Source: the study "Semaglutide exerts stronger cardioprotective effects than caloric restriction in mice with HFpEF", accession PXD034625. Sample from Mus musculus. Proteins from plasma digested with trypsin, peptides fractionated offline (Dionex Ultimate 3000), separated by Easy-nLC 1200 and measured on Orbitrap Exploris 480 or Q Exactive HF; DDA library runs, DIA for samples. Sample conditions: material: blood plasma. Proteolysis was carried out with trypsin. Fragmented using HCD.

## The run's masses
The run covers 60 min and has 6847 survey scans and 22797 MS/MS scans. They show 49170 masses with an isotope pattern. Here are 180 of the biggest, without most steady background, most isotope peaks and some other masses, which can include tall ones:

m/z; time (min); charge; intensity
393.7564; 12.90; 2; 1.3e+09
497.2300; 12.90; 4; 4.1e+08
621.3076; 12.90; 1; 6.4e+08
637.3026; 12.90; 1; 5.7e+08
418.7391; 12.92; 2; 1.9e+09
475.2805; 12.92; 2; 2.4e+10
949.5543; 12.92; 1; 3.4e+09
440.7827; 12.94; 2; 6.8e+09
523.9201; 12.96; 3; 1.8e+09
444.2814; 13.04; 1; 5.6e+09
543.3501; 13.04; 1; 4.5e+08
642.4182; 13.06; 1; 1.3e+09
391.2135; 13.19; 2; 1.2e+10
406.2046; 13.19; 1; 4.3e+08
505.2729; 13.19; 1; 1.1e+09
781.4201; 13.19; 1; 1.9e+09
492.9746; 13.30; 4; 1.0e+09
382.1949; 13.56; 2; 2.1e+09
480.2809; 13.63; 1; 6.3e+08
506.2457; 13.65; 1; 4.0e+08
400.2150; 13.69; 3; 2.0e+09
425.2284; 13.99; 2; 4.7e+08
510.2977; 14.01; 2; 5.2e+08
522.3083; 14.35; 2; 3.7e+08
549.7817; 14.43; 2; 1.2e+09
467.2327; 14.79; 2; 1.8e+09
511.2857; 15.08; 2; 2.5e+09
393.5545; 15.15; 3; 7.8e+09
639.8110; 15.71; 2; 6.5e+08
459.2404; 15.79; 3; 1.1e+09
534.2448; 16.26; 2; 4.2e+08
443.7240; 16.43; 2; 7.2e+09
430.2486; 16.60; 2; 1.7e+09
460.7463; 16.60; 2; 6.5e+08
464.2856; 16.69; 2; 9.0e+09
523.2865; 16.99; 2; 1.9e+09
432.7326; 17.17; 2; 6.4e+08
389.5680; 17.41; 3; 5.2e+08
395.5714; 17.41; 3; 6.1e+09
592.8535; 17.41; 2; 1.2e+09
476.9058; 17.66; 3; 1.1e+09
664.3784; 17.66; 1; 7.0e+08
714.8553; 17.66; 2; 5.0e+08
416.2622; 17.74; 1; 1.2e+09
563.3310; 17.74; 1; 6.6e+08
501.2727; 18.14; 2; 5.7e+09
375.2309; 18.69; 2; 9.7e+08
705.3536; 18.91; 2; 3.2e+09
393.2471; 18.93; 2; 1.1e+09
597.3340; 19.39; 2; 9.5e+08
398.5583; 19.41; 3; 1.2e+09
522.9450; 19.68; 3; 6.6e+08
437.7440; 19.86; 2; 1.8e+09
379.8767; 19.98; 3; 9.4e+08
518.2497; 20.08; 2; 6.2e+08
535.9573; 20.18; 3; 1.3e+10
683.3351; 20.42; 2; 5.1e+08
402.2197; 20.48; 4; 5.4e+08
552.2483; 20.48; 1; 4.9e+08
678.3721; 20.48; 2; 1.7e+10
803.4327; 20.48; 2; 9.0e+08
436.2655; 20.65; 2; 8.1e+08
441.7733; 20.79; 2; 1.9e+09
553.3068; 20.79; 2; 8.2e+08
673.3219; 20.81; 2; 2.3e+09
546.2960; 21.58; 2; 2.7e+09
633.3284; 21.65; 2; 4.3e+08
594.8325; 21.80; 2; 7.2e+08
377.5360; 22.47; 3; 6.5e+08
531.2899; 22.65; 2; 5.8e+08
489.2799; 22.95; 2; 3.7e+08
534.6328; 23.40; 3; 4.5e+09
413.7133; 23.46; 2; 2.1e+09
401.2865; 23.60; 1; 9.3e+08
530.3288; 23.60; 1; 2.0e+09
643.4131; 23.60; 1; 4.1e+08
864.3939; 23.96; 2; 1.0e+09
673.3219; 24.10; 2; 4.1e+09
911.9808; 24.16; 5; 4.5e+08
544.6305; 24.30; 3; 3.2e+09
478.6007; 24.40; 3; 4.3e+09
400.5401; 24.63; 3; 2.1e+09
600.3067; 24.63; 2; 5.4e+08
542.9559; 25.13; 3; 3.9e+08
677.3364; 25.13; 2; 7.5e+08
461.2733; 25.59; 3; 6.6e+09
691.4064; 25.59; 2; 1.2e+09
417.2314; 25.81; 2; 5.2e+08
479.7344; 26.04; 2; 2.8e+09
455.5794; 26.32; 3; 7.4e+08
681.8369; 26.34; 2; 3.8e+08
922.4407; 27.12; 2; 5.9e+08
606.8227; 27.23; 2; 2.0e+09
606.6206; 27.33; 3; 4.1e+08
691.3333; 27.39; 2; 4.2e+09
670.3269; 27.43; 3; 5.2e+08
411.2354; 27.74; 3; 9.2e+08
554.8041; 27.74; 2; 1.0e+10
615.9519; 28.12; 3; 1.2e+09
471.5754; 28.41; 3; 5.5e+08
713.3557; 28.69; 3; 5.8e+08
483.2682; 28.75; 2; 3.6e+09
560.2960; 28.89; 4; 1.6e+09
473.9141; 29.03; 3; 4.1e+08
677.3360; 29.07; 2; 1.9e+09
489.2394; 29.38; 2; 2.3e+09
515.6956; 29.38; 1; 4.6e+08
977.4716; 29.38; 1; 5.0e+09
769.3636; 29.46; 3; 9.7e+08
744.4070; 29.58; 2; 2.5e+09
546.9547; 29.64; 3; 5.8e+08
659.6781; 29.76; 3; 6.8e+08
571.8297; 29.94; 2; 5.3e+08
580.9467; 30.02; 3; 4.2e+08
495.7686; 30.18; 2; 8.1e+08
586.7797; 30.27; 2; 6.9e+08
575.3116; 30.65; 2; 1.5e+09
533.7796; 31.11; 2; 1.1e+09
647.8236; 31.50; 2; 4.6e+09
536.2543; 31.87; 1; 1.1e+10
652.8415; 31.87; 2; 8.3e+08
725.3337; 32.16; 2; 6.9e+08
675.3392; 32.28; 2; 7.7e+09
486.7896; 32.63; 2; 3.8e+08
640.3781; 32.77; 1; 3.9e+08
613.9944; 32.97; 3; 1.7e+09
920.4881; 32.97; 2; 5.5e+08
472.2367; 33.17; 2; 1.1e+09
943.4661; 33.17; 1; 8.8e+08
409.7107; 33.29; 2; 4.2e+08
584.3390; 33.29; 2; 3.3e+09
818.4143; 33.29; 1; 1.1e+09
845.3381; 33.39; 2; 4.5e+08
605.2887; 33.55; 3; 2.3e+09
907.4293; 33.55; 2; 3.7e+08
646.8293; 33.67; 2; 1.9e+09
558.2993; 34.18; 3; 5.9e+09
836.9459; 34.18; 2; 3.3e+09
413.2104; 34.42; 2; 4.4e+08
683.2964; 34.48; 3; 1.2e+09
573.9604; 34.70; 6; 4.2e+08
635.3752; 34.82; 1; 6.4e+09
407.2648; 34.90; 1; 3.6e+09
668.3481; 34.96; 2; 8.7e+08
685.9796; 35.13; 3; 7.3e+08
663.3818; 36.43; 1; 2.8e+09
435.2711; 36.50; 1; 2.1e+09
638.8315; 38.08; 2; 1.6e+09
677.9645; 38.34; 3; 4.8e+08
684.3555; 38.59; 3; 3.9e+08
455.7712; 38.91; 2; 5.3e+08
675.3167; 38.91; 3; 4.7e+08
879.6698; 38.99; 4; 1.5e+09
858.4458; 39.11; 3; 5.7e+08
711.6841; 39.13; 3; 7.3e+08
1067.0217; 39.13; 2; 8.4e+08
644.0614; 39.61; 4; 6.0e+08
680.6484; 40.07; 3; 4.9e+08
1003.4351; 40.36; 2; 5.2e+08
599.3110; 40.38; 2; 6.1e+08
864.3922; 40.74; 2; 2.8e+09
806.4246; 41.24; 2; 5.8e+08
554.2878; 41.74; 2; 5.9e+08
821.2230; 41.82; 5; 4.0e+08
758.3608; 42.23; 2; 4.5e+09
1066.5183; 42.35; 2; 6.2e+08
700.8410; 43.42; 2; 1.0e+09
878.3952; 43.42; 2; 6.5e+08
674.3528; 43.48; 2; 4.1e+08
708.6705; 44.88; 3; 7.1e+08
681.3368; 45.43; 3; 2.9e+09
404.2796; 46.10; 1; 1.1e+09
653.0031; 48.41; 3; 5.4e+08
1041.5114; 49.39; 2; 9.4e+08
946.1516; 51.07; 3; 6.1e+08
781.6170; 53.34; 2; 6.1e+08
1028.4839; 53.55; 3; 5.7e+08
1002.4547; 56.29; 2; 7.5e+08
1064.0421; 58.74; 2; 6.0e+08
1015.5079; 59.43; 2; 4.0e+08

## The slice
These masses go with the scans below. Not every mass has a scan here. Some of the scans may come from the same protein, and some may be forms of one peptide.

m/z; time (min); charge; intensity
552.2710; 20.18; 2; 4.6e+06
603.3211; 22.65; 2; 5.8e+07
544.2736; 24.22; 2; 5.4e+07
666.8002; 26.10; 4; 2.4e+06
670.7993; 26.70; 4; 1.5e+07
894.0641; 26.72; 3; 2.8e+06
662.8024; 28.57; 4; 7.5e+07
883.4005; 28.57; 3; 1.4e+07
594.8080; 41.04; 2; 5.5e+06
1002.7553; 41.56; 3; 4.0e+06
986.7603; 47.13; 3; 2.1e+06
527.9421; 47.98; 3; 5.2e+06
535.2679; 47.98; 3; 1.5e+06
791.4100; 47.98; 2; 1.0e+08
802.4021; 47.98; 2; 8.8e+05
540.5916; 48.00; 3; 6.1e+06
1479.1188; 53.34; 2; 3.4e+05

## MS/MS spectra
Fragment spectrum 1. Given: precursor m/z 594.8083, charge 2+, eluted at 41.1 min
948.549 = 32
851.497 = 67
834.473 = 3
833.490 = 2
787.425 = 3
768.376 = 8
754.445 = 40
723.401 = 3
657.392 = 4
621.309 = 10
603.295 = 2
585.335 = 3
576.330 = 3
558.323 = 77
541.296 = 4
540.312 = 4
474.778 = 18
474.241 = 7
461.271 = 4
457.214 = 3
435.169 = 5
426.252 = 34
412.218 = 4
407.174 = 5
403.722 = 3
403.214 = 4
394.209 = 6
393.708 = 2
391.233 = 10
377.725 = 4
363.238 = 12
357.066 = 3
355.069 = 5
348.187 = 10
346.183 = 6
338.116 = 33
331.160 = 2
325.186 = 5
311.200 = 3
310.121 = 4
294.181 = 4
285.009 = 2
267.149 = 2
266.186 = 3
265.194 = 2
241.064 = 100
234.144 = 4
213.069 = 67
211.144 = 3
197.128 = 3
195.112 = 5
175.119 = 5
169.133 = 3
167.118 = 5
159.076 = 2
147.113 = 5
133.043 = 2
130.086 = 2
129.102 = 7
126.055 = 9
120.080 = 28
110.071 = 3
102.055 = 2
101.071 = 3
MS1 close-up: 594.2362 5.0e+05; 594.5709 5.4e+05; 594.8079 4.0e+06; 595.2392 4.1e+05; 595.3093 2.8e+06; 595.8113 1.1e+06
Putative peptide: C[Pyro-carbamidomethyl]PPPPVPLNSK (medium, 75%)
From: Coagulation factor XIII B chain (F13b, Q07968), if the peptide is right
Annotated peaks:
948.549 = 32 y9+
851.497 = 67 y8+
834.473 = 3 y8-NH3+
833.490 = 2 y8-H2O+
787.425 = 3 ?
768.376 = 8 ?
754.445 = 40 y7+
723.401 = 3 ?
657.392 = 4 y6+
621.309 = 10 ?
603.295 = 2 ?
585.335 = 3 int PPPPVP
576.330 = 3 ?
558.323 = 77 y5+
541.296 = 4 y5-NH3+
540.312 = 4 y5-H2O+
474.778 = 18 y9++
474.241 = 7 ?
461.271 = 4 y4+
457.214 = 3 ?
435.169 = 5 b4+
426.252 = 34 y8++
412.218 = 4 int PLNS
407.174 = 5 a4+
403.722 = 3 ?
403.214 = 4 ?
394.209 = 6 ?
393.708 = 2 ?
391.233 = 10 int PPPV
377.725 = 4 y7++
363.238 = 12 ?
357.066 = 3 ?
355.069 = 5 ?
348.187 = 10 y3+
346.183 = 6 ?
338.116 = 33 b3+
331.160 = 2 y3-NH3+
325.186 = 5 int PLN
311.200 = 3 ?
310.121 = 4 a3+
294.181 = 4 int PPV
285.009 = 2 ?
267.149 = 2 ?
266.186 = 3 ?
265.194 = 2 ?
241.064 = 100 b2+
234.144 = 4 y2+
213.069 = 67 a2+
211.144 = 3 int PL
197.128 = 3 int PV
195.112 = 5 int PP
175.119 = 5 ?
169.133 = 3 int PV-CO
167.118 = 5 int PP-CO
159.076 = 2 ?
147.113 = 5 y1+
133.043 = 2 ?
130.086 = 2 y1-NH3+
129.102 = 7 y1-H2O+
126.055 = 9 ?
120.080 = 28 ?
110.071 = 3 ?
102.055 = 2 ?
101.071 = 3 ?

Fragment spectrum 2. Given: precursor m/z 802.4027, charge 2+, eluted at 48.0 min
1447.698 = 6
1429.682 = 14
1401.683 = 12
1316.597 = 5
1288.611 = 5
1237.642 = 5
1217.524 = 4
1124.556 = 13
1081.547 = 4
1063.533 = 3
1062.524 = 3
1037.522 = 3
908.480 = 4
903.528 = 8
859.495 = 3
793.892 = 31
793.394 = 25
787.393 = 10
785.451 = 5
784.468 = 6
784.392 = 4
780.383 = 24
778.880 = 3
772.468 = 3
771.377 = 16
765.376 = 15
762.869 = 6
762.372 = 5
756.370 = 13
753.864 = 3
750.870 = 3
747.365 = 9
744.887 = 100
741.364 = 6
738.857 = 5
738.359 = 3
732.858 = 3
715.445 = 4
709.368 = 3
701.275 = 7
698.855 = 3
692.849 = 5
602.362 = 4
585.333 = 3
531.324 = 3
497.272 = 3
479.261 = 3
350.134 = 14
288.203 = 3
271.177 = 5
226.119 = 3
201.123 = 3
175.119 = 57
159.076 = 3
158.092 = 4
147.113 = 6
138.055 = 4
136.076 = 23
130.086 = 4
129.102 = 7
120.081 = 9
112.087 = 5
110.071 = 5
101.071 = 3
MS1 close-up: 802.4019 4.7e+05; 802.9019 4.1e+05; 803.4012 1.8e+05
Putative peptide: DAYISETSIAGSVLR with a sodium ion in place of a proton (+21.982 Da); the site is not settled (fairly high, 90%)
From: Coagulation factor XIII B chain (F13b, Q07968)
Annotated peaks:
1447.698 = 6 ?
1429.682 = 14 b14+
1401.683 = 12 a14+
1316.597 = 5 b13+
1288.611 = 5 ?
1237.642 = 5 y12-NH3+
1217.524 = 4 b12+
1124.556 = 13 y11-NH3+
1081.547 = 4 ?
1063.533 = 3 ?
1062.524 = 3 ?
1037.522 = 3 y10-NH3+
908.480 = 4 ?
903.528 = 8 y9+
859.495 = 3 ?
793.892 = 31 prec-NH3++
793.394 = 25 prec-H2O++
787.393 = 10 ?
785.451 = 5 y8-NH3+
784.468 = 6 y8-H2O+
784.392 = 4 ?
780.383 = 24 ?
778.880 = 3 ?
772.468 = 3 ?
771.377 = 16 ?
765.376 = 15 ?
762.869 = 6 ?
762.372 = 5 ?
756.370 = 13 ?
753.864 = 3 ?
750.870 = 3 ?
747.365 = 9 ?
744.887 = 100 y14++
741.364 = 6 ?
738.857 = 5 ?
738.359 = 3 ?
732.858 = 3 ?
715.445 = 4 y7+
709.368 = 3 y13++
701.275 = 7 b6+
698.855 = 3 ?
692.849 = 5 ?
602.362 = 4 y6+
585.333 = 3 y6-NH3+
531.324 = 3 y5+
497.272 = 3 ?
479.261 = 3 ?
350.134 = 14 b3+
288.203 = 3 y2+
271.177 = 5 y2-NH3+
226.119 = 3 ?
201.123 = 3 int IS
175.119 = 57 y1+
159.076 = 3 a2+
158.092 = 4 y1-NH3+
147.113 = 6 ?
138.055 = 4 ?
136.076 = 23 Imm-Y
130.086 = 4 ?
129.102 = 7 ?
120.081 = 9 ?
112.087 = 5 Imm-R-NH3
110.071 = 5 ?
101.071 = 3 ?

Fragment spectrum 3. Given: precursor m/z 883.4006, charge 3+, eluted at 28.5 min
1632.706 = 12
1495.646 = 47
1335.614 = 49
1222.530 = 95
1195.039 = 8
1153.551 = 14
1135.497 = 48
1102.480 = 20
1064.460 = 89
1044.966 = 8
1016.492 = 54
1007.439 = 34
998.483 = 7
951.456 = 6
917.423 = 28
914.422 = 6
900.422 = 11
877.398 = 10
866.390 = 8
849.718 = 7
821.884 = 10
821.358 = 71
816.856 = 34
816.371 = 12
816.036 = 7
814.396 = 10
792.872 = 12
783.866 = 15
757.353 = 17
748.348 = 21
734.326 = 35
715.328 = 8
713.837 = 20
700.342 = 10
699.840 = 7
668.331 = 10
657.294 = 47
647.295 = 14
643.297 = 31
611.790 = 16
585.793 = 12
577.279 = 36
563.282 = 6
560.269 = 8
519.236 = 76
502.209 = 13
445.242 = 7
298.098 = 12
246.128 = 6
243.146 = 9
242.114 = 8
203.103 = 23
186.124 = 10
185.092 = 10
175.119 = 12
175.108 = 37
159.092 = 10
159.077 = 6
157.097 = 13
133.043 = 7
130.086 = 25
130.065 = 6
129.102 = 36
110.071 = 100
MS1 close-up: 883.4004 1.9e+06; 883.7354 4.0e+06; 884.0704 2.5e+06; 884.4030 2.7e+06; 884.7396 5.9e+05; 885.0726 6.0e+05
Putative peptide: TTGGKDEEVVHC[Carbamidomethyl]LSAGWSSQPSC[Carbamidomethyl]R (high, 99%)
From: Coagulation factor XIII B chain (F13b, Q07968)
Annotated peaks:
1632.706 = 12 y14+
1495.646 = 47 y13+
1335.614 = 49 y12+
1222.530 = 95 y11+
1195.039 = 8 y21++
1153.551 = 14 b11+
1135.497 = 48 y10+
1102.480 = 20 y19++
1064.460 = 89 y9+
1044.966 = 8 y18++
1016.492 = 54 b10+
1007.439 = 34 y8+
998.483 = 7 b10-H2O+
951.456 = 6 ?
917.423 = 28 b9+
914.422 = 6 b17++
900.422 = 11 ?
877.398 = 10 prec-H2O+++
866.390 = 8 y15++
849.718 = 7 y23+++
821.884 = 10 ?
821.358 = 71 y7+
816.856 = 34 y14++
816.371 = 12 y22+++ iso1
816.036 = 7 y22+++
814.396 = 10 ?
792.872 = 12 b15++
783.866 = 15 b15-H2O++
757.353 = 17 b14++
748.348 = 21 b14-H2O++
734.326 = 35 y6+
715.328 = 8 ?
713.837 = 20 b13++
700.342 = 10 ?
699.840 = 7 ?
668.331 = 10 ?
657.294 = 47 b12++
647.295 = 14 y5+
643.297 = 31 ?
611.790 = 16 ?
585.793 = 12 ?
577.279 = 36 b11++
563.282 = 6 ?
560.269 = 8 b6+
519.236 = 76 y4+
502.209 = 13 y4-NH3+
445.242 = 7 b5+
298.098 = 12 int HC[Carbamidomethyl]
246.128 = 6 ?
243.146 = 9 int GGK
242.114 = 8 b3-H2O+
203.103 = 23 b2+
186.124 = 10 int GK
185.092 = 10 b2-H2O+
175.119 = 12 y1+
175.108 = 37 a2+
159.092 = 10 Imm-W
159.077 = 6 int TG
157.097 = 13 ?
133.043 = 7 Imm-C(cam)
130.086 = 25 ?
130.065 = 6 ?
129.102 = 36 ?
110.071 = 100 Imm-H

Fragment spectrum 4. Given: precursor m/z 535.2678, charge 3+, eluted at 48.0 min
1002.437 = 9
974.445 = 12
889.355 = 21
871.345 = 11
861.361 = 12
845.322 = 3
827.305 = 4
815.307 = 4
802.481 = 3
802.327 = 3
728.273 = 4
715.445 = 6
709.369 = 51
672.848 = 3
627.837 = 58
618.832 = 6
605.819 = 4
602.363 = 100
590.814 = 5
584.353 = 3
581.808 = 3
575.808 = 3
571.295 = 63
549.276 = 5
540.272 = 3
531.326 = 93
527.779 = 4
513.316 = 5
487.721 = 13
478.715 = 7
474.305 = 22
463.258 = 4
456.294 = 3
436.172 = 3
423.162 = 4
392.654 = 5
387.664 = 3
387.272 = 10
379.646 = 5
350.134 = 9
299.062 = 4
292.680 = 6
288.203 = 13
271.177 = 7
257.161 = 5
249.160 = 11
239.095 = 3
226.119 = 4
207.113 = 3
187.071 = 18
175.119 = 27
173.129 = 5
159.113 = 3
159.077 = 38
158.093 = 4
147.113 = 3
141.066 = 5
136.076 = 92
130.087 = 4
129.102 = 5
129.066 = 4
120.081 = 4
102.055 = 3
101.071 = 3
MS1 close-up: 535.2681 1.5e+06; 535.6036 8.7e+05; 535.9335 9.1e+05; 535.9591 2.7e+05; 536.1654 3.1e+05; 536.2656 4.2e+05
The same neutral mass as scan 2, in a different charge state and at about the same time. Shared peaks include that scan's b3+, y1+, y2+, y5+, y6+, y7+ and y13++.
Putative peptide: DAYISETSIAGSVLR + a sodium ion in place of a proton (+21.982 Da) (site open) (fairly high, 90%)
From: Coagulation factor XIII B chain (F13b, Q07968)
Annotated peaks:
1002.437 = 9 b9+
974.445 = 12 a9+
889.355 = 21 b8+
871.345 = 11 b8-H2O+
861.361 = 12 a8+
845.322 = 3 ?
827.305 = 4 ?
815.307 = 4 ?
802.481 = 3 y8+
802.327 = 3 b7+
728.273 = 4 ?
715.445 = 6 y7+
709.369 = 51 y13++
672.848 = 3 ?
627.837 = 58 y12++
618.832 = 6 y12-H2O++
605.819 = 4 ?
602.363 = 100 y6+
590.814 = 5 ?
584.353 = 3 y6-H2O+
581.808 = 3 ?
575.808 = 3 ?
571.295 = 63 y11++
549.276 = 5 ?
540.272 = 3 ?
531.326 = 93 y5+
527.779 = 4 y10++
513.316 = 5 y5-H2O+
487.721 = 13 ?
478.715 = 7 ?
474.305 = 22 y4+
463.258 = 4 ?
456.294 = 3 y4-H2O+
436.172 = 3 ?
423.162 = 4 ?
392.654 = 5 ?
387.664 = 3 ?
387.272 = 10 y3+
379.646 = 5 ?
350.134 = 9 b3+
299.062 = 4 ?
292.680 = 6 y6-H2O++
288.203 = 13 y2+
271.177 = 7 y2-NH3+
257.161 = 5 y5-H2O++
249.160 = 11 ?
239.095 = 3 ?
226.119 = 4 ?
207.113 = 3 ?
187.071 = 18 b2+
175.119 = 27 y1+
173.129 = 5 ?
159.113 = 3 ?
159.077 = 38 a2+
158.093 = 4 y1-NH3+
147.113 = 3 ?
141.066 = 5 ?
136.076 = 92 Imm-Y
130.087 = 4 ?
129.102 = 5 ?
129.066 = 4 int AG
120.081 = 4 ?
102.055 = 3 ?
101.071 = 3 int AG-CO

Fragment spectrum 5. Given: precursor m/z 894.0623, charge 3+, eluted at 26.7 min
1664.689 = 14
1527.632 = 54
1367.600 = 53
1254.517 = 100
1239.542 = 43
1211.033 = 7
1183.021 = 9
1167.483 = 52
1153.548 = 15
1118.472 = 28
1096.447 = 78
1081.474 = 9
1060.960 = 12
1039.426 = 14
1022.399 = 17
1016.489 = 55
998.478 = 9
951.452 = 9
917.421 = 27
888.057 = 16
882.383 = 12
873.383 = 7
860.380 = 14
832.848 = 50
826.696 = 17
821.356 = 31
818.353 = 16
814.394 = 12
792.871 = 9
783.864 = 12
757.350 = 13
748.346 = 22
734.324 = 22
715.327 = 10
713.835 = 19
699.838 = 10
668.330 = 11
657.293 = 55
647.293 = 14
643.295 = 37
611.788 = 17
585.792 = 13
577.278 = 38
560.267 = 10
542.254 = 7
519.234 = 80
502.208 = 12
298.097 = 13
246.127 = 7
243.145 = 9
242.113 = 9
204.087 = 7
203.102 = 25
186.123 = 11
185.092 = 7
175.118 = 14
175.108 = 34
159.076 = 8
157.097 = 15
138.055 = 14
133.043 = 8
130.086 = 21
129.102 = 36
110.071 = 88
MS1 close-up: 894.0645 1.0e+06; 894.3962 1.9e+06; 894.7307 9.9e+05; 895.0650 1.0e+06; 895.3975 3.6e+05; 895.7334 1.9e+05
Against scan 3, the neutral mass is about 31.99 Da heavier. Shared peaks include scan 3's b13++, b14++, b15++, y1+, y4+, y5+, y6+ and y7+. Moved by the same mass: that scan's y8+ to 1039.426, y9+ to 1096.447, y10+ to 1167.483, y11+ to 1254.517, y12+ to 1367.600.
Putative peptide: TTGGKDEEVVHC[Carbamidomethyl]LSAGW[Dioxidation]SSQPSC[Carbamidomethyl]R (fairly high, 90%)
From: Coagulation factor XIII B chain (F13b, Q07968)
Annotated peaks:
1664.689 = 14 y14+
1527.632 = 54 y13+
1367.600 = 53 y12+
1254.517 = 100 y11+
1239.542 = 43 y22++
1211.033 = 7 y21++
1183.021 = 9 ?
1167.483 = 52 y10+
1153.548 = 15 b11+
1118.472 = 28 y19++
1096.447 = 78 y9+
1081.474 = 9 b20++
1060.960 = 12 y18++
1039.426 = 14 y8+
1022.399 = 17 y8-NH3+
1016.489 = 55 b10+
998.478 = 9 b10-H2O+
951.452 = 9 ?
917.421 = 27 b9+
888.057 = 16 prec-H2O+++
882.383 = 12 y15++
873.383 = 7 y15-H2O++
860.380 = 14 y23+++
832.848 = 50 y14++
826.696 = 17 y22+++
821.356 = 31 y7+
818.353 = 16 b8+
814.394 = 12 ?
792.871 = 9 b15++
783.864 = 12 b15-H2O++
757.350 = 13 b14++
748.346 = 22 b14-H2O++
734.324 = 22 y6+
715.327 = 10 ?
713.835 = 19 b13++
699.838 = 10 ?
668.330 = 11 ?
657.293 = 55 b12++
647.293 = 14 y5+
643.295 = 37 ?
611.788 = 17 ?
585.792 = 13 ?
577.278 = 38 b11++
560.267 = 10 b6+
542.254 = 7 b6-H2O+
519.234 = 80 y4+
502.208 = 12 y4-NH3+
298.097 = 13 int HC[Carbamidomethyl]
246.127 = 7 ?
243.145 = 9 int GGK
242.113 = 9 b3-H2O+
204.087 = 7 ?
203.102 = 25 b2+
186.123 = 11 int GK
185.092 = 7 b2-H2O+
175.118 = 14 y1+
175.108 = 34 a2+
159.076 = 8 int TG
157.097 = 15 ?
138.055 = 14 ?
133.043 = 8 Imm-C(cam)
130.086 = 21 ?
129.102 = 36 ?
110.071 = 88 Imm-H

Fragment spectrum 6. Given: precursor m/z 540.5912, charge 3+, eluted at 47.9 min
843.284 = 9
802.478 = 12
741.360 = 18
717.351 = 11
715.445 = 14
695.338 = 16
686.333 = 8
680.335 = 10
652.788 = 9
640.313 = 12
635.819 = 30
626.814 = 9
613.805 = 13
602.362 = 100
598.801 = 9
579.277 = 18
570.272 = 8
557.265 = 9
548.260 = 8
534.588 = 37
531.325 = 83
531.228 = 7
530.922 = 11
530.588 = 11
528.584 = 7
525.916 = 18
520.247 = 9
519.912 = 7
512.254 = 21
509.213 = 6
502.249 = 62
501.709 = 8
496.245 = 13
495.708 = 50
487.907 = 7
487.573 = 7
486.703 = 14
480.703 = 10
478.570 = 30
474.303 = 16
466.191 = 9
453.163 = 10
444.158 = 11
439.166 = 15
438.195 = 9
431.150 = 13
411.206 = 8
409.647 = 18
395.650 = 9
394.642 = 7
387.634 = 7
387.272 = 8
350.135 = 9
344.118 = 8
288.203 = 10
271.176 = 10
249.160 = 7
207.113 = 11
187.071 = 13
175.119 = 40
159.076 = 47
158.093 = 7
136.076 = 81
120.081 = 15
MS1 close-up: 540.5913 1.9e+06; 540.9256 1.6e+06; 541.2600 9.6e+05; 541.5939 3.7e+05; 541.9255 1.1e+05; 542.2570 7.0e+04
Relative to scan 2, this peptide measures about 15.96 Da heavier. Recurring here: that scan's b3+, y1+, y2+, y5+, y6+ and y7+. Moved by the same mass, divided by the ion's charge: that scan's y13++ to 717.351.
Putative peptide: DAYISETSIAGSVLR and a calcium ion in place of two protons (+37.947 Da), position not fixed by the fragments (fairly high, 90%)
From: Coagulation factor XIII B chain (F13b, Q07968)
Annotated peaks:
843.284 = 9 ?
802.478 = 12 y8+
741.360 = 18 ?
717.351 = 11 y13++
715.445 = 14 y7+
695.338 = 16 ?
686.333 = 8 ?
680.335 = 10 ?
652.788 = 9 ?
640.313 = 12 ?
635.819 = 30 y12++
626.814 = 9 y12-H2O++
613.805 = 13 ?
602.362 = 100 y6+
598.801 = 9 ?
579.277 = 18 y11++
570.272 = 8 y11-H2O++
557.265 = 9 ?
548.260 = 8 ?
534.588 = 37 prec-H2O+++
531.325 = 83 y5+
531.228 = 7 ?
530.922 = 11 ?
530.588 = 11 ?
528.584 = 7 ?
525.916 = 18 ?
520.247 = 9 ?
519.912 = 7 ?
512.254 = 21 ?
509.213 = 6 ?
502.249 = 62 y14+++
501.709 = 8 ?
496.245 = 13 ?
495.708 = 50 ?
487.907 = 7 ?
487.573 = 7 ?
486.703 = 14 ?
480.703 = 10 ?
478.570 = 30 y13+++
474.303 = 16 y4+
466.191 = 9 ?
453.163 = 10 ?
444.158 = 11 ?
439.166 = 15 ?
438.195 = 9 ?
431.150 = 13 ?
411.206 = 8 ?
409.647 = 18 ?
395.650 = 9 ?
394.642 = 7 ?
387.634 = 7 ?
387.272 = 8 y3+
350.135 = 9 b3+
344.118 = 8 ?
288.203 = 10 y2+
271.176 = 10 y2-NH3+
249.160 = 7 ?
207.113 = 11 ?
187.071 = 13 b2+
175.119 = 40 y1+
159.076 = 47 a2+
158.093 = 7 y1-NH3+
136.076 = 81 Imm-Y
120.081 = 15 ?

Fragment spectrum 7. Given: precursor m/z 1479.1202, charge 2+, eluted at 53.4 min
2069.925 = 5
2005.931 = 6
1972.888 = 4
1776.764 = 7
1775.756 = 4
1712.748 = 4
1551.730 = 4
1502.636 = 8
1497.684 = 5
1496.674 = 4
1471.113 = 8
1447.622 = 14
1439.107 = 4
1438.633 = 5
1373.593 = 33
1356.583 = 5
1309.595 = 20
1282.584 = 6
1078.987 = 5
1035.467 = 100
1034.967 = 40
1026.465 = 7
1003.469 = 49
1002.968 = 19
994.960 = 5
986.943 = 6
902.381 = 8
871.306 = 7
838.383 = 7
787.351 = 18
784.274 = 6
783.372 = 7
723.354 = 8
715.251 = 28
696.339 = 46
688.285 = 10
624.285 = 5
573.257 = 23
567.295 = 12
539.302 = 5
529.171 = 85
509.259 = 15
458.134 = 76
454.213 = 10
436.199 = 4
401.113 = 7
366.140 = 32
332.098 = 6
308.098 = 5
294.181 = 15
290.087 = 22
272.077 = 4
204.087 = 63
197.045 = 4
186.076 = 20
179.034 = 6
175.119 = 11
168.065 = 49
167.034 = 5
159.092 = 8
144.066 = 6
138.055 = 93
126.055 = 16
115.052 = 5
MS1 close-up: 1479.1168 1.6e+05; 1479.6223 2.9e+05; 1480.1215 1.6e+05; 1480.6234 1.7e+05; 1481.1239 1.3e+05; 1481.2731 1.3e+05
Putative peptide: C[Carbamidomethyl]EQ[Ammonia-loss]GAWSSPPVC[Carbamidomethyl]LEPC[Carbamidomethyl]TIDVDHM[Oxidation]NR (medium, 75%)
From: Coagulation factor XIII B chain (F13b, Q07968), if the peptide is right
Annotated peaks:
2069.925 = 5 ?
2005.931 = 6 ?
1972.888 = 4 ?
1776.764 = 7 y14+ iso1
1775.756 = 4 y14+
1712.748 = 4 ?
1551.730 = 4 y13-CH4SO+
1502.636 = 8 y12+
1497.684 = 5 ?
1496.674 = 4 ?
1471.113 = 8 ?
1447.622 = 14 ?
1439.107 = 4 ?
1438.633 = 5 y12-CH4SO+
1373.593 = 33 y11+
1356.583 = 5 ?
1309.595 = 20 y11-CH4SO+
1282.584 = 6 ?
1078.987 = 5 ?
1035.467 = 100 ?
1034.967 = 40 y17++
1026.465 = 7 ?
1003.469 = 49 ?
1002.968 = 19 y17-CH4SO++
994.960 = 5 ?
986.943 = 6 ?
902.381 = 8 y7+
871.306 = 7 b8-H2O+
838.383 = 7 y7-CH4SO+
787.351 = 18 y6+
784.274 = 6 b7-H2O+
783.372 = 7 ?
723.354 = 8 y6-CH4SO+
715.251 = 28 b6+
696.339 = 46 int PPVC[Carbamidomethyl]LE
688.285 = 10 y5+
624.285 = 5 y5-CH4SO+
573.257 = 23 y4+
567.295 = 12 int PPVC[Carbamidomethyl]L
539.302 = 5 ?
529.171 = 85 b5+
509.259 = 15 y4-CH4SO+
458.134 = 76 b4+
454.213 = 10 int PPVC[Carbamidomethyl]
436.199 = 4 y3+
401.113 = 7 b3+
366.140 = 32 ?
332.098 = 6 ?
308.098 = 5 ?
294.181 = 15 int PPV
290.087 = 22 ?
272.077 = 4 ?
204.087 = 63 ?
197.045 = 4 ?
186.076 = 20 ?
179.034 = 6 ?
175.119 = 11 y1+
168.065 = 49 ?
167.034 = 5 ?
159.092 = 8 Imm-W
144.066 = 6 ?
138.055 = 93 ?
126.055 = 16 ?
115.052 = 5 ?

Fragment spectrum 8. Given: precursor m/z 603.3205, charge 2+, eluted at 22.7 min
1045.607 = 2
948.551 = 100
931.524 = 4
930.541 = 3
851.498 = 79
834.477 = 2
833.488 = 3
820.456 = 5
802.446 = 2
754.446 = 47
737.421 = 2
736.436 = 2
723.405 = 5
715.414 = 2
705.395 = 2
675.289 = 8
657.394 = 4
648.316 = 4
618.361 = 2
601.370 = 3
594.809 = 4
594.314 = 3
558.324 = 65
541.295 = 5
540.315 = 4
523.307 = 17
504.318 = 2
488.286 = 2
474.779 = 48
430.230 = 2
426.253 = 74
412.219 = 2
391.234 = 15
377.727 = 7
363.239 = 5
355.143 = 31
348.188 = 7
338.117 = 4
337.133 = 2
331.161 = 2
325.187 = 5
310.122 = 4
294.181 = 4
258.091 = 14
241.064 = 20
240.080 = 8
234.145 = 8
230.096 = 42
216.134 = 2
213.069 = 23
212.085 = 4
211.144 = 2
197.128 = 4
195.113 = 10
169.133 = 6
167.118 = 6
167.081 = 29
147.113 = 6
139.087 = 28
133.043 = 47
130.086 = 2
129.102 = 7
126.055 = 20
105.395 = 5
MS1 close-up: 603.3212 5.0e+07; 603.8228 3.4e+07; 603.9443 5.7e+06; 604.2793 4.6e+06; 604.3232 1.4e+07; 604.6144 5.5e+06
Putative peptide: C[Carbamidomethyl]PPPPVPLNSK (high, 99%)
From: Coagulation factor XIII B chain (F13b, Q07968)
Annotated peaks:
1045.607 = 2 y10+
948.551 = 100 y9+
931.524 = 4 y9-NH3+
930.541 = 3 y9-H2O+
851.498 = 79 y8+
834.477 = 2 y8-NH3+
833.488 = 3 y8-H2O+
820.456 = 5 ?
802.446 = 2 ?
754.446 = 47 y7+
737.421 = 2 y7-NH3+
736.436 = 2 y7-H2O+
723.405 = 5 ?
715.414 = 2 ?
705.395 = 2 ?
675.289 = 8 ?
657.394 = 4 y6+
648.316 = 4 b6+
618.361 = 2 int PPVPLN
601.370 = 3 int PPPVPL
594.809 = 4 prec-NH3++
594.314 = 3 prec-H2O++
558.324 = 65 y5+
541.295 = 5 y5-NH3+
540.315 = 4 y5-H2O+
523.307 = 17 y10++
504.318 = 2 int PPVPL
488.286 = 2 int PPPPV
474.779 = 48 y9++
430.230 = 2 ?
426.253 = 74 y8++
412.219 = 2 int PLNS
391.234 = 15 int PPPV
377.727 = 7 y7++
363.239 = 5 ?
355.143 = 31 b3+
348.188 = 7 y3+
338.117 = 4 ?
337.133 = 2 b3-H2O+
331.161 = 2 y3-NH3+
325.187 = 5 int PLN
310.122 = 4 ?
294.181 = 4 int PPV
258.091 = 14 b2+
241.064 = 20 ?
240.080 = 8 b2-H2O+
234.145 = 8 y2+
230.096 = 42 a2+
216.134 = 2 y2-H2O+
213.069 = 23 ?
212.085 = 4 ?
211.144 = 2 int PL
197.128 = 4 int PV
195.113 = 10 int PP
169.133 = 6 int PV-CO
167.118 = 6 int PP-CO
167.081 = 29 ?
147.113 = 6 y1+
139.087 = 28 ?
133.043 = 47 a1+
130.086 = 2 y1-NH3+
129.102 = 7 y1-H2O+
126.055 = 20 ?
105.395 = 5 ?

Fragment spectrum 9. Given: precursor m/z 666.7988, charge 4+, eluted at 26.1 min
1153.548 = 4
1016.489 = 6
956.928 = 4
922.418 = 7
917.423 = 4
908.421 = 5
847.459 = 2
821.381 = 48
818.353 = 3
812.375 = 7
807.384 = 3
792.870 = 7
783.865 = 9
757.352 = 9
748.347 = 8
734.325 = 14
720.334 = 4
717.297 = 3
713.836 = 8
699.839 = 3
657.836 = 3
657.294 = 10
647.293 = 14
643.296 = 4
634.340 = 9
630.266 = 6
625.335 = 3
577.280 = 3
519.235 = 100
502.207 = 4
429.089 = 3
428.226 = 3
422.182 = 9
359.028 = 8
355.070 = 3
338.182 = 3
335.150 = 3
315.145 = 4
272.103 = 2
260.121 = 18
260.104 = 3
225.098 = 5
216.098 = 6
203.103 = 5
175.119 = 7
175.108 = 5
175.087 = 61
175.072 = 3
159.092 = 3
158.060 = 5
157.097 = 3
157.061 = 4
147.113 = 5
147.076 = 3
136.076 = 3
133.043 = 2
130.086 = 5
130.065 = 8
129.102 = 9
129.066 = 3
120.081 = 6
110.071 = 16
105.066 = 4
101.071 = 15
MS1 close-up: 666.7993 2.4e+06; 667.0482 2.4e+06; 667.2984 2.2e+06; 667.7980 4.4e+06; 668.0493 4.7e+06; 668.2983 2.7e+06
Against scan 3, the neutral mass is about 15.99 Da heavier. The peaks in common include that scan's b12++, b13++, b14++, b15++, y1+, y4+, y5+ and y6+. Shifted by that mass, divided by the ion's charge: that scan's b17++ to 922.418.
Putative peptide: TTGGKDEEVVHC[Carbamidomethyl]LSAGW[Oxidation]SSQPSC[Carbamidomethyl]R (medium, 75%)
From: Coagulation factor XIII B chain (F13b, Q07968), if the peptide is right
Annotated peaks:
1153.548 = 4 b11+
1016.489 = 6 b10+
956.928 = 4 b18-H2O++
922.418 = 7 b17++
917.423 = 4 b9+
908.421 = 5 ?
847.459 = 2 ?
821.381 = 48 b16++
818.353 = 3 b8+
812.375 = 7 b16-H2O++
807.384 = 3 ?
792.870 = 7 b15++
783.865 = 9 b15-H2O++
757.352 = 9 b14++
748.347 = 8 b21+++
734.325 = 14 y6+
720.334 = 4 ?
717.297 = 3 y6-NH3+
713.836 = 8 b13++
699.839 = 3 ?
657.836 = 3 ?
657.294 = 10 b12++
647.293 = 14 y5+
643.296 = 4 ?
634.340 = 9 ?
630.266 = 6 y5-NH3+
625.335 = 3 ?
577.280 = 3 b11++
519.235 = 100 y4+
502.207 = 4 y4-NH3+
429.089 = 3 ?
428.226 = 3 ?
422.182 = 9 y3+
359.028 = 8 ?
355.070 = 3 ?
338.182 = 3 ?
335.150 = 3 y2+
315.145 = 4 y5-H2O++
272.103 = 2 ?
260.121 = 18 b3+
260.104 = 3 int GW[Oxidation]
225.098 = 5 ?
216.098 = 6 int SQ
203.103 = 5 b2+
175.119 = 7 y1+
175.108 = 5 a2+
175.087 = 61 ?
175.072 = 3 int SS
159.092 = 3 Imm-W
158.060 = 5 ?
157.097 = 3 ?
157.061 = 4 int SS-H2O
147.113 = 5 ?
147.076 = 3 int SS-CO
136.076 = 3 ?
133.043 = 2 Imm-C(cam)
130.086 = 5 ?
130.065 = 8 ?
129.102 = 9 ?
129.066 = 3 int AG
120.081 = 6 ?
110.071 = 16 Imm-H
105.066 = 4 ?
101.071 = 15 Imm-Q

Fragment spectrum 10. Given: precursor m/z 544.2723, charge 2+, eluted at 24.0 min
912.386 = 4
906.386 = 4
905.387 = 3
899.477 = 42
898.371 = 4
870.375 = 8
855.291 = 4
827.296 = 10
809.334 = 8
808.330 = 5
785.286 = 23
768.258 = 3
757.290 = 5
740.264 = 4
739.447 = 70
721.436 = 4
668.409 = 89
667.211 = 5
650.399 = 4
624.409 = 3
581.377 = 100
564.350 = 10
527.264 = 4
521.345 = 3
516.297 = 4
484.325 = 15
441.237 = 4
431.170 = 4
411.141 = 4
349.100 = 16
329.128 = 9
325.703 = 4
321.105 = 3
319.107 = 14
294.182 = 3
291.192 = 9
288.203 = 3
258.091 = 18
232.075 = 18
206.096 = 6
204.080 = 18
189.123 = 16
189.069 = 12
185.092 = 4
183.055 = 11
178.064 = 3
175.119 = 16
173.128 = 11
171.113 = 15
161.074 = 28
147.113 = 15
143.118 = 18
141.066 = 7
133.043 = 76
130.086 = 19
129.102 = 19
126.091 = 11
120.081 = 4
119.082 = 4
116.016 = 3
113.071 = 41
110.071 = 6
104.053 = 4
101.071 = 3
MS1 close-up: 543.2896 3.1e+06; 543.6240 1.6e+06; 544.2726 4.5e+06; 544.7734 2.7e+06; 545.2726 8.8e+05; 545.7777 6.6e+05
Putative peptide: GMC[Carbamidomethyl]ASPPVIR (high, 99%)
From: Coagulation factor XIII B chain (F13b, Q07968)
Annotated peaks:
912.386 = 4 ?
906.386 = 4 ?
905.387 = 3 ?
899.477 = 42 y8+
898.371 = 4 ?
870.375 = 8 ?
855.291 = 4 ?
827.296 = 10 ?
809.334 = 8 ?
808.330 = 5 ?
785.286 = 23 ?
768.258 = 3 ?
757.290 = 5 ?
740.264 = 4 ?
739.447 = 70 y7+
721.436 = 4 y7-H2O+
668.409 = 89 y6+
667.211 = 5 ?
650.399 = 4 y6-H2O+
624.409 = 3 ?
581.377 = 100 y5+
564.350 = 10 y5-NH3+
527.264 = 4 ?
521.345 = 3 ?
516.297 = 4 ?
484.325 = 15 y4+
441.237 = 4 y8-H2O++
431.170 = 4 ?
411.141 = 4 ?
349.100 = 16 b3+
329.128 = 9 ?
325.703 = 4 y6-H2O++
321.105 = 3 a3+
319.107 = 14 int C[Carbamidomethyl]AS
294.182 = 3 int PPV
291.192 = 9 y5++
288.203 = 3 y2+
258.091 = 18 ?
232.075 = 18 int C[Carbamidomethyl]A
206.096 = 6 ?
204.080 = 18 int C[Carbamidomethyl]A-CO
189.123 = 16 ?
189.069 = 12 b2+
185.092 = 4 int SP
183.055 = 11 ?
178.064 = 3 ?
175.119 = 16 y1+
173.128 = 11 ?
171.113 = 15 ?
161.074 = 28 a2+
147.113 = 15 ?
143.118 = 18 ?
141.066 = 7 ?
133.043 = 76 Imm-C(cam)
130.086 = 19 ?
129.102 = 19 ?
126.091 = 11 ?
120.081 = 4 ?
119.082 = 4 ?
116.016 = 3 ?
113.071 = 41 ?
110.071 = 6 ?
104.053 = 4 Imm-M
101.071 = 3 ?

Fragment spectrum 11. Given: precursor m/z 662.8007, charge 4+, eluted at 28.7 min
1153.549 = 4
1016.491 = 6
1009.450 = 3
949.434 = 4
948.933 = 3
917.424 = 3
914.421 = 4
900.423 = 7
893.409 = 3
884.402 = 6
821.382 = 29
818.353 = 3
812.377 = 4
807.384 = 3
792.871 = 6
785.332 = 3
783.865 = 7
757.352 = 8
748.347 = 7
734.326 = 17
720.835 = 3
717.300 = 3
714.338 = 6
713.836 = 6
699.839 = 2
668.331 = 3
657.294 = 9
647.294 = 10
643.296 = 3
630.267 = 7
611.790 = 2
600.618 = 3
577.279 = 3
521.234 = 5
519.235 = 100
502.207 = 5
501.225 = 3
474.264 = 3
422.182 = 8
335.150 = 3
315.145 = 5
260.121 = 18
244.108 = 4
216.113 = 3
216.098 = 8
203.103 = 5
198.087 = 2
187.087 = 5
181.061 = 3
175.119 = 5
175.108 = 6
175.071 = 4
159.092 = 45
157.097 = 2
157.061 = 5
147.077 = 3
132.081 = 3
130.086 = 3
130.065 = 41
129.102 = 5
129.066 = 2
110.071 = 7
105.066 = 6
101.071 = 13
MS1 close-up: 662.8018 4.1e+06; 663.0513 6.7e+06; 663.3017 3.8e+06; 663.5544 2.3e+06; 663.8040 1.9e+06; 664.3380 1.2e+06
Same neutral mass as scan 3, at another charge and at about the same time. Shared peaks include scan 3's b13++, b14++, b15++, b17++, y1+, y4+, y5+ and y6+.
Putative peptide: TTGGKDEEVVHC[Carbamidomethyl]LSAGWSSQPSC[Carbamidomethyl]R (high, 99%)
From: Coagulation factor XIII B chain (F13b, Q07968)
Annotated peaks:
1153.549 = 4 b11+
1016.491 = 6 b10+
1009.450 = 3 ?
949.434 = 4 b18-H2O++ iso1
948.933 = 3 b18-H2O++
917.424 = 3 b9+
914.421 = 4 b17++
900.423 = 7 ?
893.409 = 3 ?
884.402 = 6 ?
821.382 = 29 b16++
818.353 = 3 b8+
812.377 = 4 b16-H2O++
807.384 = 3 ?
792.871 = 6 b15++
785.332 = 3 ?
783.865 = 7 b15-H2O++
757.352 = 8 b14++
748.347 = 7 b14-H2O++
734.326 = 17 y6+
720.835 = 3 ?
717.300 = 3 y6-NH3+
714.338 = 6 b13++ iso1
713.836 = 6 b13++
699.839 = 2 ?
668.331 = 3 ?
657.294 = 9 b12++
647.294 = 10 y5+
643.296 = 3 ?
630.267 = 7 y5-NH3+
611.790 = 2 ?
600.618 = 3 ?
577.279 = 3 b11++
521.234 = 5 ?
519.235 = 100 y4+
502.207 = 5 y4-NH3+
501.225 = 3 y4-H2O+
474.264 = 3 ?
422.182 = 8 y3+
335.150 = 3 y2+
315.145 = 5 y5-H2O++
260.121 = 18 b3+
244.108 = 4 int GW
216.113 = 3 int GW-CO
216.098 = 8 int SQ
203.103 = 5 b2+
198.087 = 2 int SQ-H2O
187.087 = 5 ?
181.061 = 3 ?
175.119 = 5 y1+
175.108 = 6 a2+
175.071 = 4 int SS
159.092 = 45 Imm-W
157.097 = 2 ?
157.061 = 5 int SS-H2O
147.077 = 3 int SS-CO
132.081 = 3 ?
130.086 = 3 ?
130.065 = 41 ?
129.102 = 5 ?
129.066 = 2 int AG
110.071 = 7 Imm-H
105.066 = 6 ?
101.071 = 13 Imm-Q

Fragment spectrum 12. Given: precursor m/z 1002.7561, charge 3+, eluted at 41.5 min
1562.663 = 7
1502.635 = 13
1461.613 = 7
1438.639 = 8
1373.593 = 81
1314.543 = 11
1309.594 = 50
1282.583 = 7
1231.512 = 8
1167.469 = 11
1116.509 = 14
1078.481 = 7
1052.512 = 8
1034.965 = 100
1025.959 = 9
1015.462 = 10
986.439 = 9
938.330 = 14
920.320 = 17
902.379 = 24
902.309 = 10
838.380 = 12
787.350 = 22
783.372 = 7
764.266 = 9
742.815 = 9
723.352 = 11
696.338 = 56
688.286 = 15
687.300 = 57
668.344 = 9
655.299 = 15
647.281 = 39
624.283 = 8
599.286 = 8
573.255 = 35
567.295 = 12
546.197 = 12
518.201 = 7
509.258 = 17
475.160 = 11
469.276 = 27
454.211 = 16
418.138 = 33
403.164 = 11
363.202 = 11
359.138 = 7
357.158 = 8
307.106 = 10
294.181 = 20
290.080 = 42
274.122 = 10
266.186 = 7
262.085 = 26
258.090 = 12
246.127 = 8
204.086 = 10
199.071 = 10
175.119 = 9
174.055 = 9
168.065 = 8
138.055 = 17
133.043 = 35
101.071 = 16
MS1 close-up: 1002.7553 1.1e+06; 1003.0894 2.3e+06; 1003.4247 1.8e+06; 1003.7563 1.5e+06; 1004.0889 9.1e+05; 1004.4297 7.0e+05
Putative peptide: C[Carbamidomethyl]EQGAW[Dioxidation]SSPPVC[Carbamidomethyl]LEPC[Carbamidomethyl]TIDVDHM[Oxidation]NR (medium, 80%); C[Carbamidomethyl]EQGAW[Dioxidation]SSPPVC[Carbamidomethyl]LEPC[Carbamidomethyl]TIDVDH[Oxidation]MNR (very low, 5%)
From: Coagulation factor XIII B chain (F13b, Q07968)
Annotated peaks, taking the likeliest candidate:
1562.663 = 7 ?
1502.635 = 13 y12+
1461.613 = 7 ?
1438.639 = 8 y12-CH4SO+
1373.593 = 81 y11+
1314.543 = 11 ?
1309.594 = 50 y11-CH4SO+
1282.583 = 7 ?
1231.512 = 8 b11+
1167.469 = 11 ?
1116.509 = 14 y9+
1078.481 = 7 y18++
1052.512 = 8 y9-CH4SO+
1034.965 = 100 y17++
1025.959 = 9 y17-H2O++
1015.462 = 10 y8+
986.439 = 9 y16++
938.330 = 14 b8+
920.320 = 17 b8-H2O+
902.379 = 24 y7+
902.309 = 10 ?
838.380 = 12 y7-CH4SO+
787.350 = 22 y6+
783.372 = 7 ?
764.266 = 9 b6+
742.815 = 9 y12-H2O++
723.352 = 11 y6-CH4SO+
696.338 = 56 int PPVC[Carbamidomethyl]LE
688.286 = 15 y5+
687.300 = 57 y11++
668.344 = 9 ?
655.299 = 15 y11-CH4SO++
647.281 = 39 ?
624.283 = 8 y5-CH4SO+
599.286 = 8 int PVC[Carbamidomethyl]LE
573.255 = 35 y4+
567.295 = 12 int PPVC[Carbamidomethyl]L
546.197 = 12 b5+
518.201 = 7 a5+
509.258 = 17 y4-CH4SO+
475.160 = 11 b4+
469.276 = 27 ?
454.211 = 16 int PPVC[Carbamidomethyl]
418.138 = 33 b3+
403.164 = 11 int C[Carbamidomethyl]LE
363.202 = 11 ?
359.138 = 7 int PC[Carbamidomethyl]T
357.158 = 8 int PVC[Carbamidomethyl]
307.106 = 10 ?
294.181 = 20 int PPV
290.080 = 42 b2+
274.122 = 10 int C[Carbamidomethyl]L
266.186 = 7 ?
262.085 = 26 a2+
258.090 = 12 int PC[Carbamidomethyl]
246.127 = 8 int C[Carbamidomethyl]L-CO
204.086 = 10 ?
199.071 = 10 ?
175.119 = 9 y1+
174.055 = 9 ?
168.065 = 8 ?
138.055 = 17 ?
133.043 = 35 a1+
101.071 = 16 Imm-Q

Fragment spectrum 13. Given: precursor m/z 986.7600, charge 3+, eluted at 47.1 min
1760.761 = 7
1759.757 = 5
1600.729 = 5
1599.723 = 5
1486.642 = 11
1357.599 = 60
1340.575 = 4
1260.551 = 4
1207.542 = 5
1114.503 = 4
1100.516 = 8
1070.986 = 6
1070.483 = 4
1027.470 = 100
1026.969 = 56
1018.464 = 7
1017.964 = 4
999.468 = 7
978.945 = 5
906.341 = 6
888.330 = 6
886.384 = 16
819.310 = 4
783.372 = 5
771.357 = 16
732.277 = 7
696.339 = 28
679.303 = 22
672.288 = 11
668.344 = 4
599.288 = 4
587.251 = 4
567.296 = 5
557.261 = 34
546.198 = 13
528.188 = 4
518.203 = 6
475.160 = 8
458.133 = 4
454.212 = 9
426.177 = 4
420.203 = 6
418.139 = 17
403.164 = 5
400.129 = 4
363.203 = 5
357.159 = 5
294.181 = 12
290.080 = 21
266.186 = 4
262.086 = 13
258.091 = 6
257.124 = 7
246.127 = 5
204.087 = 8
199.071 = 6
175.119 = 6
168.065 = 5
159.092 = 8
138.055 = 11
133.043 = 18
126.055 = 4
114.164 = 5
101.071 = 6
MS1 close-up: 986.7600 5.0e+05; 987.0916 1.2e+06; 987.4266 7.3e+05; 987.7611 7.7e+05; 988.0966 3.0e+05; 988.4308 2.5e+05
Putative peptide: C[Carbamidomethyl]EQGAWSSPPVC[Carbamidomethyl]LEPC[Carbamidomethyl]TIDVDHMNR (high, 99%)
From: Coagulation factor XIII B chain (F13b, Q07968)
Annotated peaks:
1760.761 = 7 y14+ iso1
1759.757 = 5 y14+
1600.729 = 5 y13+ iso1
1599.723 = 5 y13+
1486.642 = 11 y12+
1357.599 = 60 y11+
1340.575 = 4 y11-NH3+
1260.551 = 4 y10+
1207.542 = 5 ?
1114.503 = 4 ?
1100.516 = 8 y9+
1070.986 = 6 y18++ iso1
1070.483 = 4 y18++
1027.470 = 100 y17++ iso1
1026.969 = 56 y17++
1018.464 = 7 y17-NH3++
1017.964 = 4 y17-H2O++
999.468 = 7 y8+
978.945 = 5 ?
906.341 = 6 b8+
888.330 = 6 b8-H2O+
886.384 = 16 y7+
819.310 = 4 b7+
783.372 = 5 ?
771.357 = 16 y6+
732.277 = 7 b6+
696.339 = 28 int PPVC[Carbamidomethyl]LE
679.303 = 22 y11++
672.288 = 11 y5+
668.344 = 4 ?
599.288 = 4 int PVC[Carbamidomethyl]LE
587.251 = 4 int PC[Carbamidomethyl]TID
567.296 = 5 int PPVC[Carbamidomethyl]L
557.261 = 34 y4+
546.198 = 13 b5+
528.188 = 4 b5-H2O+
518.203 = 6 a5+
475.160 = 8 b4+
458.133 = 4 b4-NH3+
454.212 = 9 int PPVC[Carbamidomethyl]
426.177 = 4 ?
420.203 = 6 y3+
418.139 = 17 b3+
403.164 = 5 int C[Carbamidomethyl]LE
400.129 = 4 b3-H2O+
363.203 = 5 ?
357.159 = 5 int PVC[Carbamidomethyl]
294.181 = 12 int PPV
290.080 = 21 b2+
266.186 = 4 ?
262.086 = 13 a2+
258.091 = 6 int PC[Carbamidomethyl]
257.124 = 7 int QGA
246.127 = 5 ?
204.087 = 8 ?
199.071 = 6 ?
175.119 = 6 y1+
168.065 = 5 ?
159.092 = 8 Imm-W
138.055 = 11 ?
133.043 = 18 a1+
126.055 = 4 ?
114.164 = 5 ?
101.071 = 6 Imm-Q

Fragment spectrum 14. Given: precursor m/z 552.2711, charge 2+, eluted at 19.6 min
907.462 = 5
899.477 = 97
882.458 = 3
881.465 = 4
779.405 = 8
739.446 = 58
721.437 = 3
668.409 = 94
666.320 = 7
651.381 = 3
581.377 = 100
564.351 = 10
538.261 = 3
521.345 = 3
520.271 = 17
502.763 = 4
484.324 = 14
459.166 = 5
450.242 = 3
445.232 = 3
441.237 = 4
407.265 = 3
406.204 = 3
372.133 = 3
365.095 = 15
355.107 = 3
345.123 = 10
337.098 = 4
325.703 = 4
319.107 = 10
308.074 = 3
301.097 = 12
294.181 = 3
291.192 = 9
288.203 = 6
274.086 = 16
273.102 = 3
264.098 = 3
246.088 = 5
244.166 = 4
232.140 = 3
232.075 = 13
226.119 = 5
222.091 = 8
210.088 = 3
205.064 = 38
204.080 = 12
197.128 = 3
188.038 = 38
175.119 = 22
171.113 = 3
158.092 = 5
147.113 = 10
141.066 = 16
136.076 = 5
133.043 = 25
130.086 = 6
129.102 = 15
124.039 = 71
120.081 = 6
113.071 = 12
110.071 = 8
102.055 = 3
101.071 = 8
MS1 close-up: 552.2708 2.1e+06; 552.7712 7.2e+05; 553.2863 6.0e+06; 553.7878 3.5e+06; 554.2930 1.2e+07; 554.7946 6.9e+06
Against scan 10, the neutral mass is about 16.00 Da heavier. The peaks in common include that scan's y1+, y2+, y4+, y5+, y5++, y6+, y7+ and y8+. Moved by the same mass: that scan's b2+ to 205.064, b3+ to 365.095.
Putative peptide: GM[Oxidation]C[Carbamidomethyl]ASPPVIR (high, 99%)
From: Coagulation factor XIII B chain (F13b, Q07968)
Annotated peaks:
907.462 = 5 ?
899.477 = 97 y8+
882.458 = 3 y8-NH3+
881.465 = 4 y8-H2O+
779.405 = 8 ?
739.446 = 58 y7+
721.437 = 3 y7-H2O+
668.409 = 94 y6+
666.320 = 7 ?
651.381 = 3 y6-NH3+
581.377 = 100 y5+
564.351 = 10 y5-NH3+
538.261 = 3 ?
521.345 = 3 ?
520.271 = 17 prec-CH4SO++
502.763 = 4 ?
484.324 = 14 y4+
459.166 = 5 b5-CH4SO+
450.242 = 3 y8++
445.232 = 3 ?
441.237 = 4 y8-H2O++
407.265 = 3 int PPVI
406.204 = 3 ?
372.133 = 3 b4-CH4SO+
365.095 = 15 b3+
355.107 = 3 ?
345.123 = 10 ?
337.098 = 4 a3+
325.703 = 4 y6-H2O++
319.107 = 10 int C[Carbamidomethyl]AS
308.074 = 3 int M[Oxidation]C[Carbamidomethyl]
301.097 = 12 b3-CH4SO+
294.181 = 3 int PPV
291.192 = 9 y5++
288.203 = 6 y2+
274.086 = 16 ?
273.102 = 3 ?
264.098 = 3 ?
246.088 = 5 ?
244.166 = 4 ?
232.140 = 3 ?
232.075 = 13 int C[Carbamidomethyl]A
226.119 = 5 ?
222.091 = 8 ?
210.088 = 3 ?
205.064 = 38 b2+
204.080 = 12 int C[Carbamidomethyl]A-CO
197.128 = 3 int PV
188.038 = 38 ?
175.119 = 22 y1+
171.113 = 3 ?
158.092 = 5 y1-NH3+
147.113 = 10 ?
141.066 = 16 b2-CH4SO+
136.076 = 5 ?
133.043 = 25 Imm-C(cam)
130.086 = 6 ?
129.102 = 15 ?
124.039 = 71 ?
120.081 = 6 ?
113.071 = 12 ?
110.071 = 8 ?
102.055 = 3 ?
101.071 = 8 ?

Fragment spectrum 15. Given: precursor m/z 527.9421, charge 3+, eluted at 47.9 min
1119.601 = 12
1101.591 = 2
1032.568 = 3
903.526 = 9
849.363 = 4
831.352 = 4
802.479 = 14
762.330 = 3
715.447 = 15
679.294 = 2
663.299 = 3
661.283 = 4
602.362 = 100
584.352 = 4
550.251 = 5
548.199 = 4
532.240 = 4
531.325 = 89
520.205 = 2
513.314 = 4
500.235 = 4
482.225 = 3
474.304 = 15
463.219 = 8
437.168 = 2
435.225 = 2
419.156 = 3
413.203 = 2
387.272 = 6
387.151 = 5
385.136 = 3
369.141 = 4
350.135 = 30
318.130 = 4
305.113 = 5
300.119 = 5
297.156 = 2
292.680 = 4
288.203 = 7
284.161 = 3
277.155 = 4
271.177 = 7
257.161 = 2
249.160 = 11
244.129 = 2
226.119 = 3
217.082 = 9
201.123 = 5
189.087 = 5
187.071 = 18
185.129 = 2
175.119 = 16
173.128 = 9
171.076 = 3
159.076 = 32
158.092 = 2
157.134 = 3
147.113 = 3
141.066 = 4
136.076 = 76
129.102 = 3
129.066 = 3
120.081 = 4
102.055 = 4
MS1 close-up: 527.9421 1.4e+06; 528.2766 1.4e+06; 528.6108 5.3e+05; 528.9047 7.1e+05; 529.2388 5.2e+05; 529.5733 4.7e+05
Against scan 4, the neutral mass is about 21.98 Da lighter. The peaks in common include scan 4's y1+, y2+, y3+, y4+, y5+, y6+, y7+ and y8+.
Putative peptide: DAYISETSIAGSVLR (high, 99%)
From: Coagulation factor XIII B chain (F13b, Q07968)
Annotated peaks:
1119.601 = 12 y11+
1101.591 = 2 y11-H2O+
1032.568 = 3 y10+
903.526 = 9 y9+
849.363 = 4 b8-H2O+
831.352 = 4 ?
802.479 = 14 y8+
762.330 = 3 b7-H2O+
715.447 = 15 y7+
679.294 = 2 b6+
663.299 = 3 ?
661.283 = 4 b6-H2O+
602.362 = 100 y6+
584.352 = 4 y6-H2O+
550.251 = 5 b5+
548.199 = 4 ?
532.240 = 4 b5-H2O+
531.325 = 89 y5+
520.205 = 2 ?
513.314 = 4 y5-H2O+
500.235 = 4 ?
482.225 = 3 ?
474.304 = 15 y4+
463.219 = 8 b4+
437.168 = 2 ?
435.225 = 2 a4+
419.156 = 3 ?
413.203 = 2 ?
387.272 = 6 y3+
387.151 = 5 ?
385.136 = 3 ?
369.141 = 4 ?
350.135 = 30 b3+
318.130 = 4 int SET
305.113 = 5 ?
300.119 = 5 int SET-H2O
297.156 = 2 ?
292.680 = 4 y6-H2O++
288.203 = 7 y2+
284.161 = 3 ?
277.155 = 4 int YI
271.177 = 7 y2-NH3+
257.161 = 2 y5-H2O++
249.160 = 11 int YI-CO
244.129 = 2 int GSV
226.119 = 3 int GSV-H2O
217.082 = 9 int SE
201.123 = 5 int IS
189.087 = 5 int TS
187.071 = 18 b2+
185.129 = 2 int IA
175.119 = 16 y1+
173.128 = 9 int IS-CO
171.076 = 3 int TS-H2O
159.076 = 32 a2+
158.092 = 2 y1-NH3+
157.134 = 3 int IA-CO
147.113 = 3 ?
141.066 = 4 ?
136.076 = 76 Imm-Y
129.102 = 3 ?
129.066 = 3 int AG
120.081 = 4 ?
102.055 = 4 Imm-E

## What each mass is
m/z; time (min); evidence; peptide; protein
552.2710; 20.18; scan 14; GM[Oxidation]C[Carbamidomethyl]ASPPVIR; F13b
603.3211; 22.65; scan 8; C[Carbamidomethyl]PPPPVPLNSK; F13b
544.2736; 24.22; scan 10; GMC[Carbamidomethyl]ASPPVIR; F13b
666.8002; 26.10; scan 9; TTGGKDEEVVHC[Carbamidomethyl]LSAGW[Oxidation]SSQPSC[Carbamidomethyl]R (uncertain); F13b, if the peptide is right
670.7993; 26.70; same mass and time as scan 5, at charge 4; TTGGKDEEVVHC[Carbamidomethyl]LSAGW[Dioxidation]SSQPSC[Carbamidomethyl]R; F13b
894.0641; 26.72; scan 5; TTGGKDEEVVHC[Carbamidomethyl]LSAGW[Dioxidation]SSQPSC[Carbamidomethyl]R; F13b
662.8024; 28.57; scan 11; TTGGKDEEVVHC[Carbamidomethyl]LSAGWSSQPSC[Carbamidomethyl]R; F13b
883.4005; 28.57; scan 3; TTGGKDEEVVHC[Carbamidomethyl]LSAGWSSQPSC[Carbamidomethyl]R; F13b
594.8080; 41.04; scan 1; C[Pyro-carbamidomethyl]PPPPVPLNSK (uncertain); F13b, if the peptide is right
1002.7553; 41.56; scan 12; C[Carbamidomethyl]EQGAW[Dioxidation]SSPPVC[Carbamidomethyl]LEPC[Carbamidomethyl]TIDVDHM[Oxidation]NR (site uncertain); F13b
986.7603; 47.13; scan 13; C[Carbamidomethyl]EQGAWSSPPVC[Carbamidomethyl]LEPC[Carbamidomethyl]TIDVDHMNR; F13b
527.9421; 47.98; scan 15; DAYISETSIAGSVLR; F13b
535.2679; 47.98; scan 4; DAYISETSIAGSVLR with a sodium ion in place of a proton (+21.982 Da) (unlocalised); F13b
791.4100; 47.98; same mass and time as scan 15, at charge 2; DAYISETSIAGSVLR; F13b
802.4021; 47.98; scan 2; DAYISETSIAGSVLR and a sodium ion in place of a proton (+21.982 Da), position not fixed by the fragments; F13b
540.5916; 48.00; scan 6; DAYISETSIAGSVLR with a calcium ion in place of two protons (+37.947 Da); the site is not settled; F13b
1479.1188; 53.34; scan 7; C[Carbamidomethyl]EQ[Ammonia-loss]GAWSSPPVC[Carbamidomethyl]LEPC[Carbamidomethyl]TIDVDHM[Oxidation]NR (uncertain); F13b, if the peptide is right

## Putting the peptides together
- Scans 2, 3, 4, 5, 6, 8, 10, 11, 12, 13, 14 and 15: 5 peptides of Coagulation factor XIII B chain (F13b, Q07968). These scans cover residues 125-148, 275-285, 440-464, 523-532 and 620-634 of its 669 residues. Scans 1, 7 and 9 may belong here too.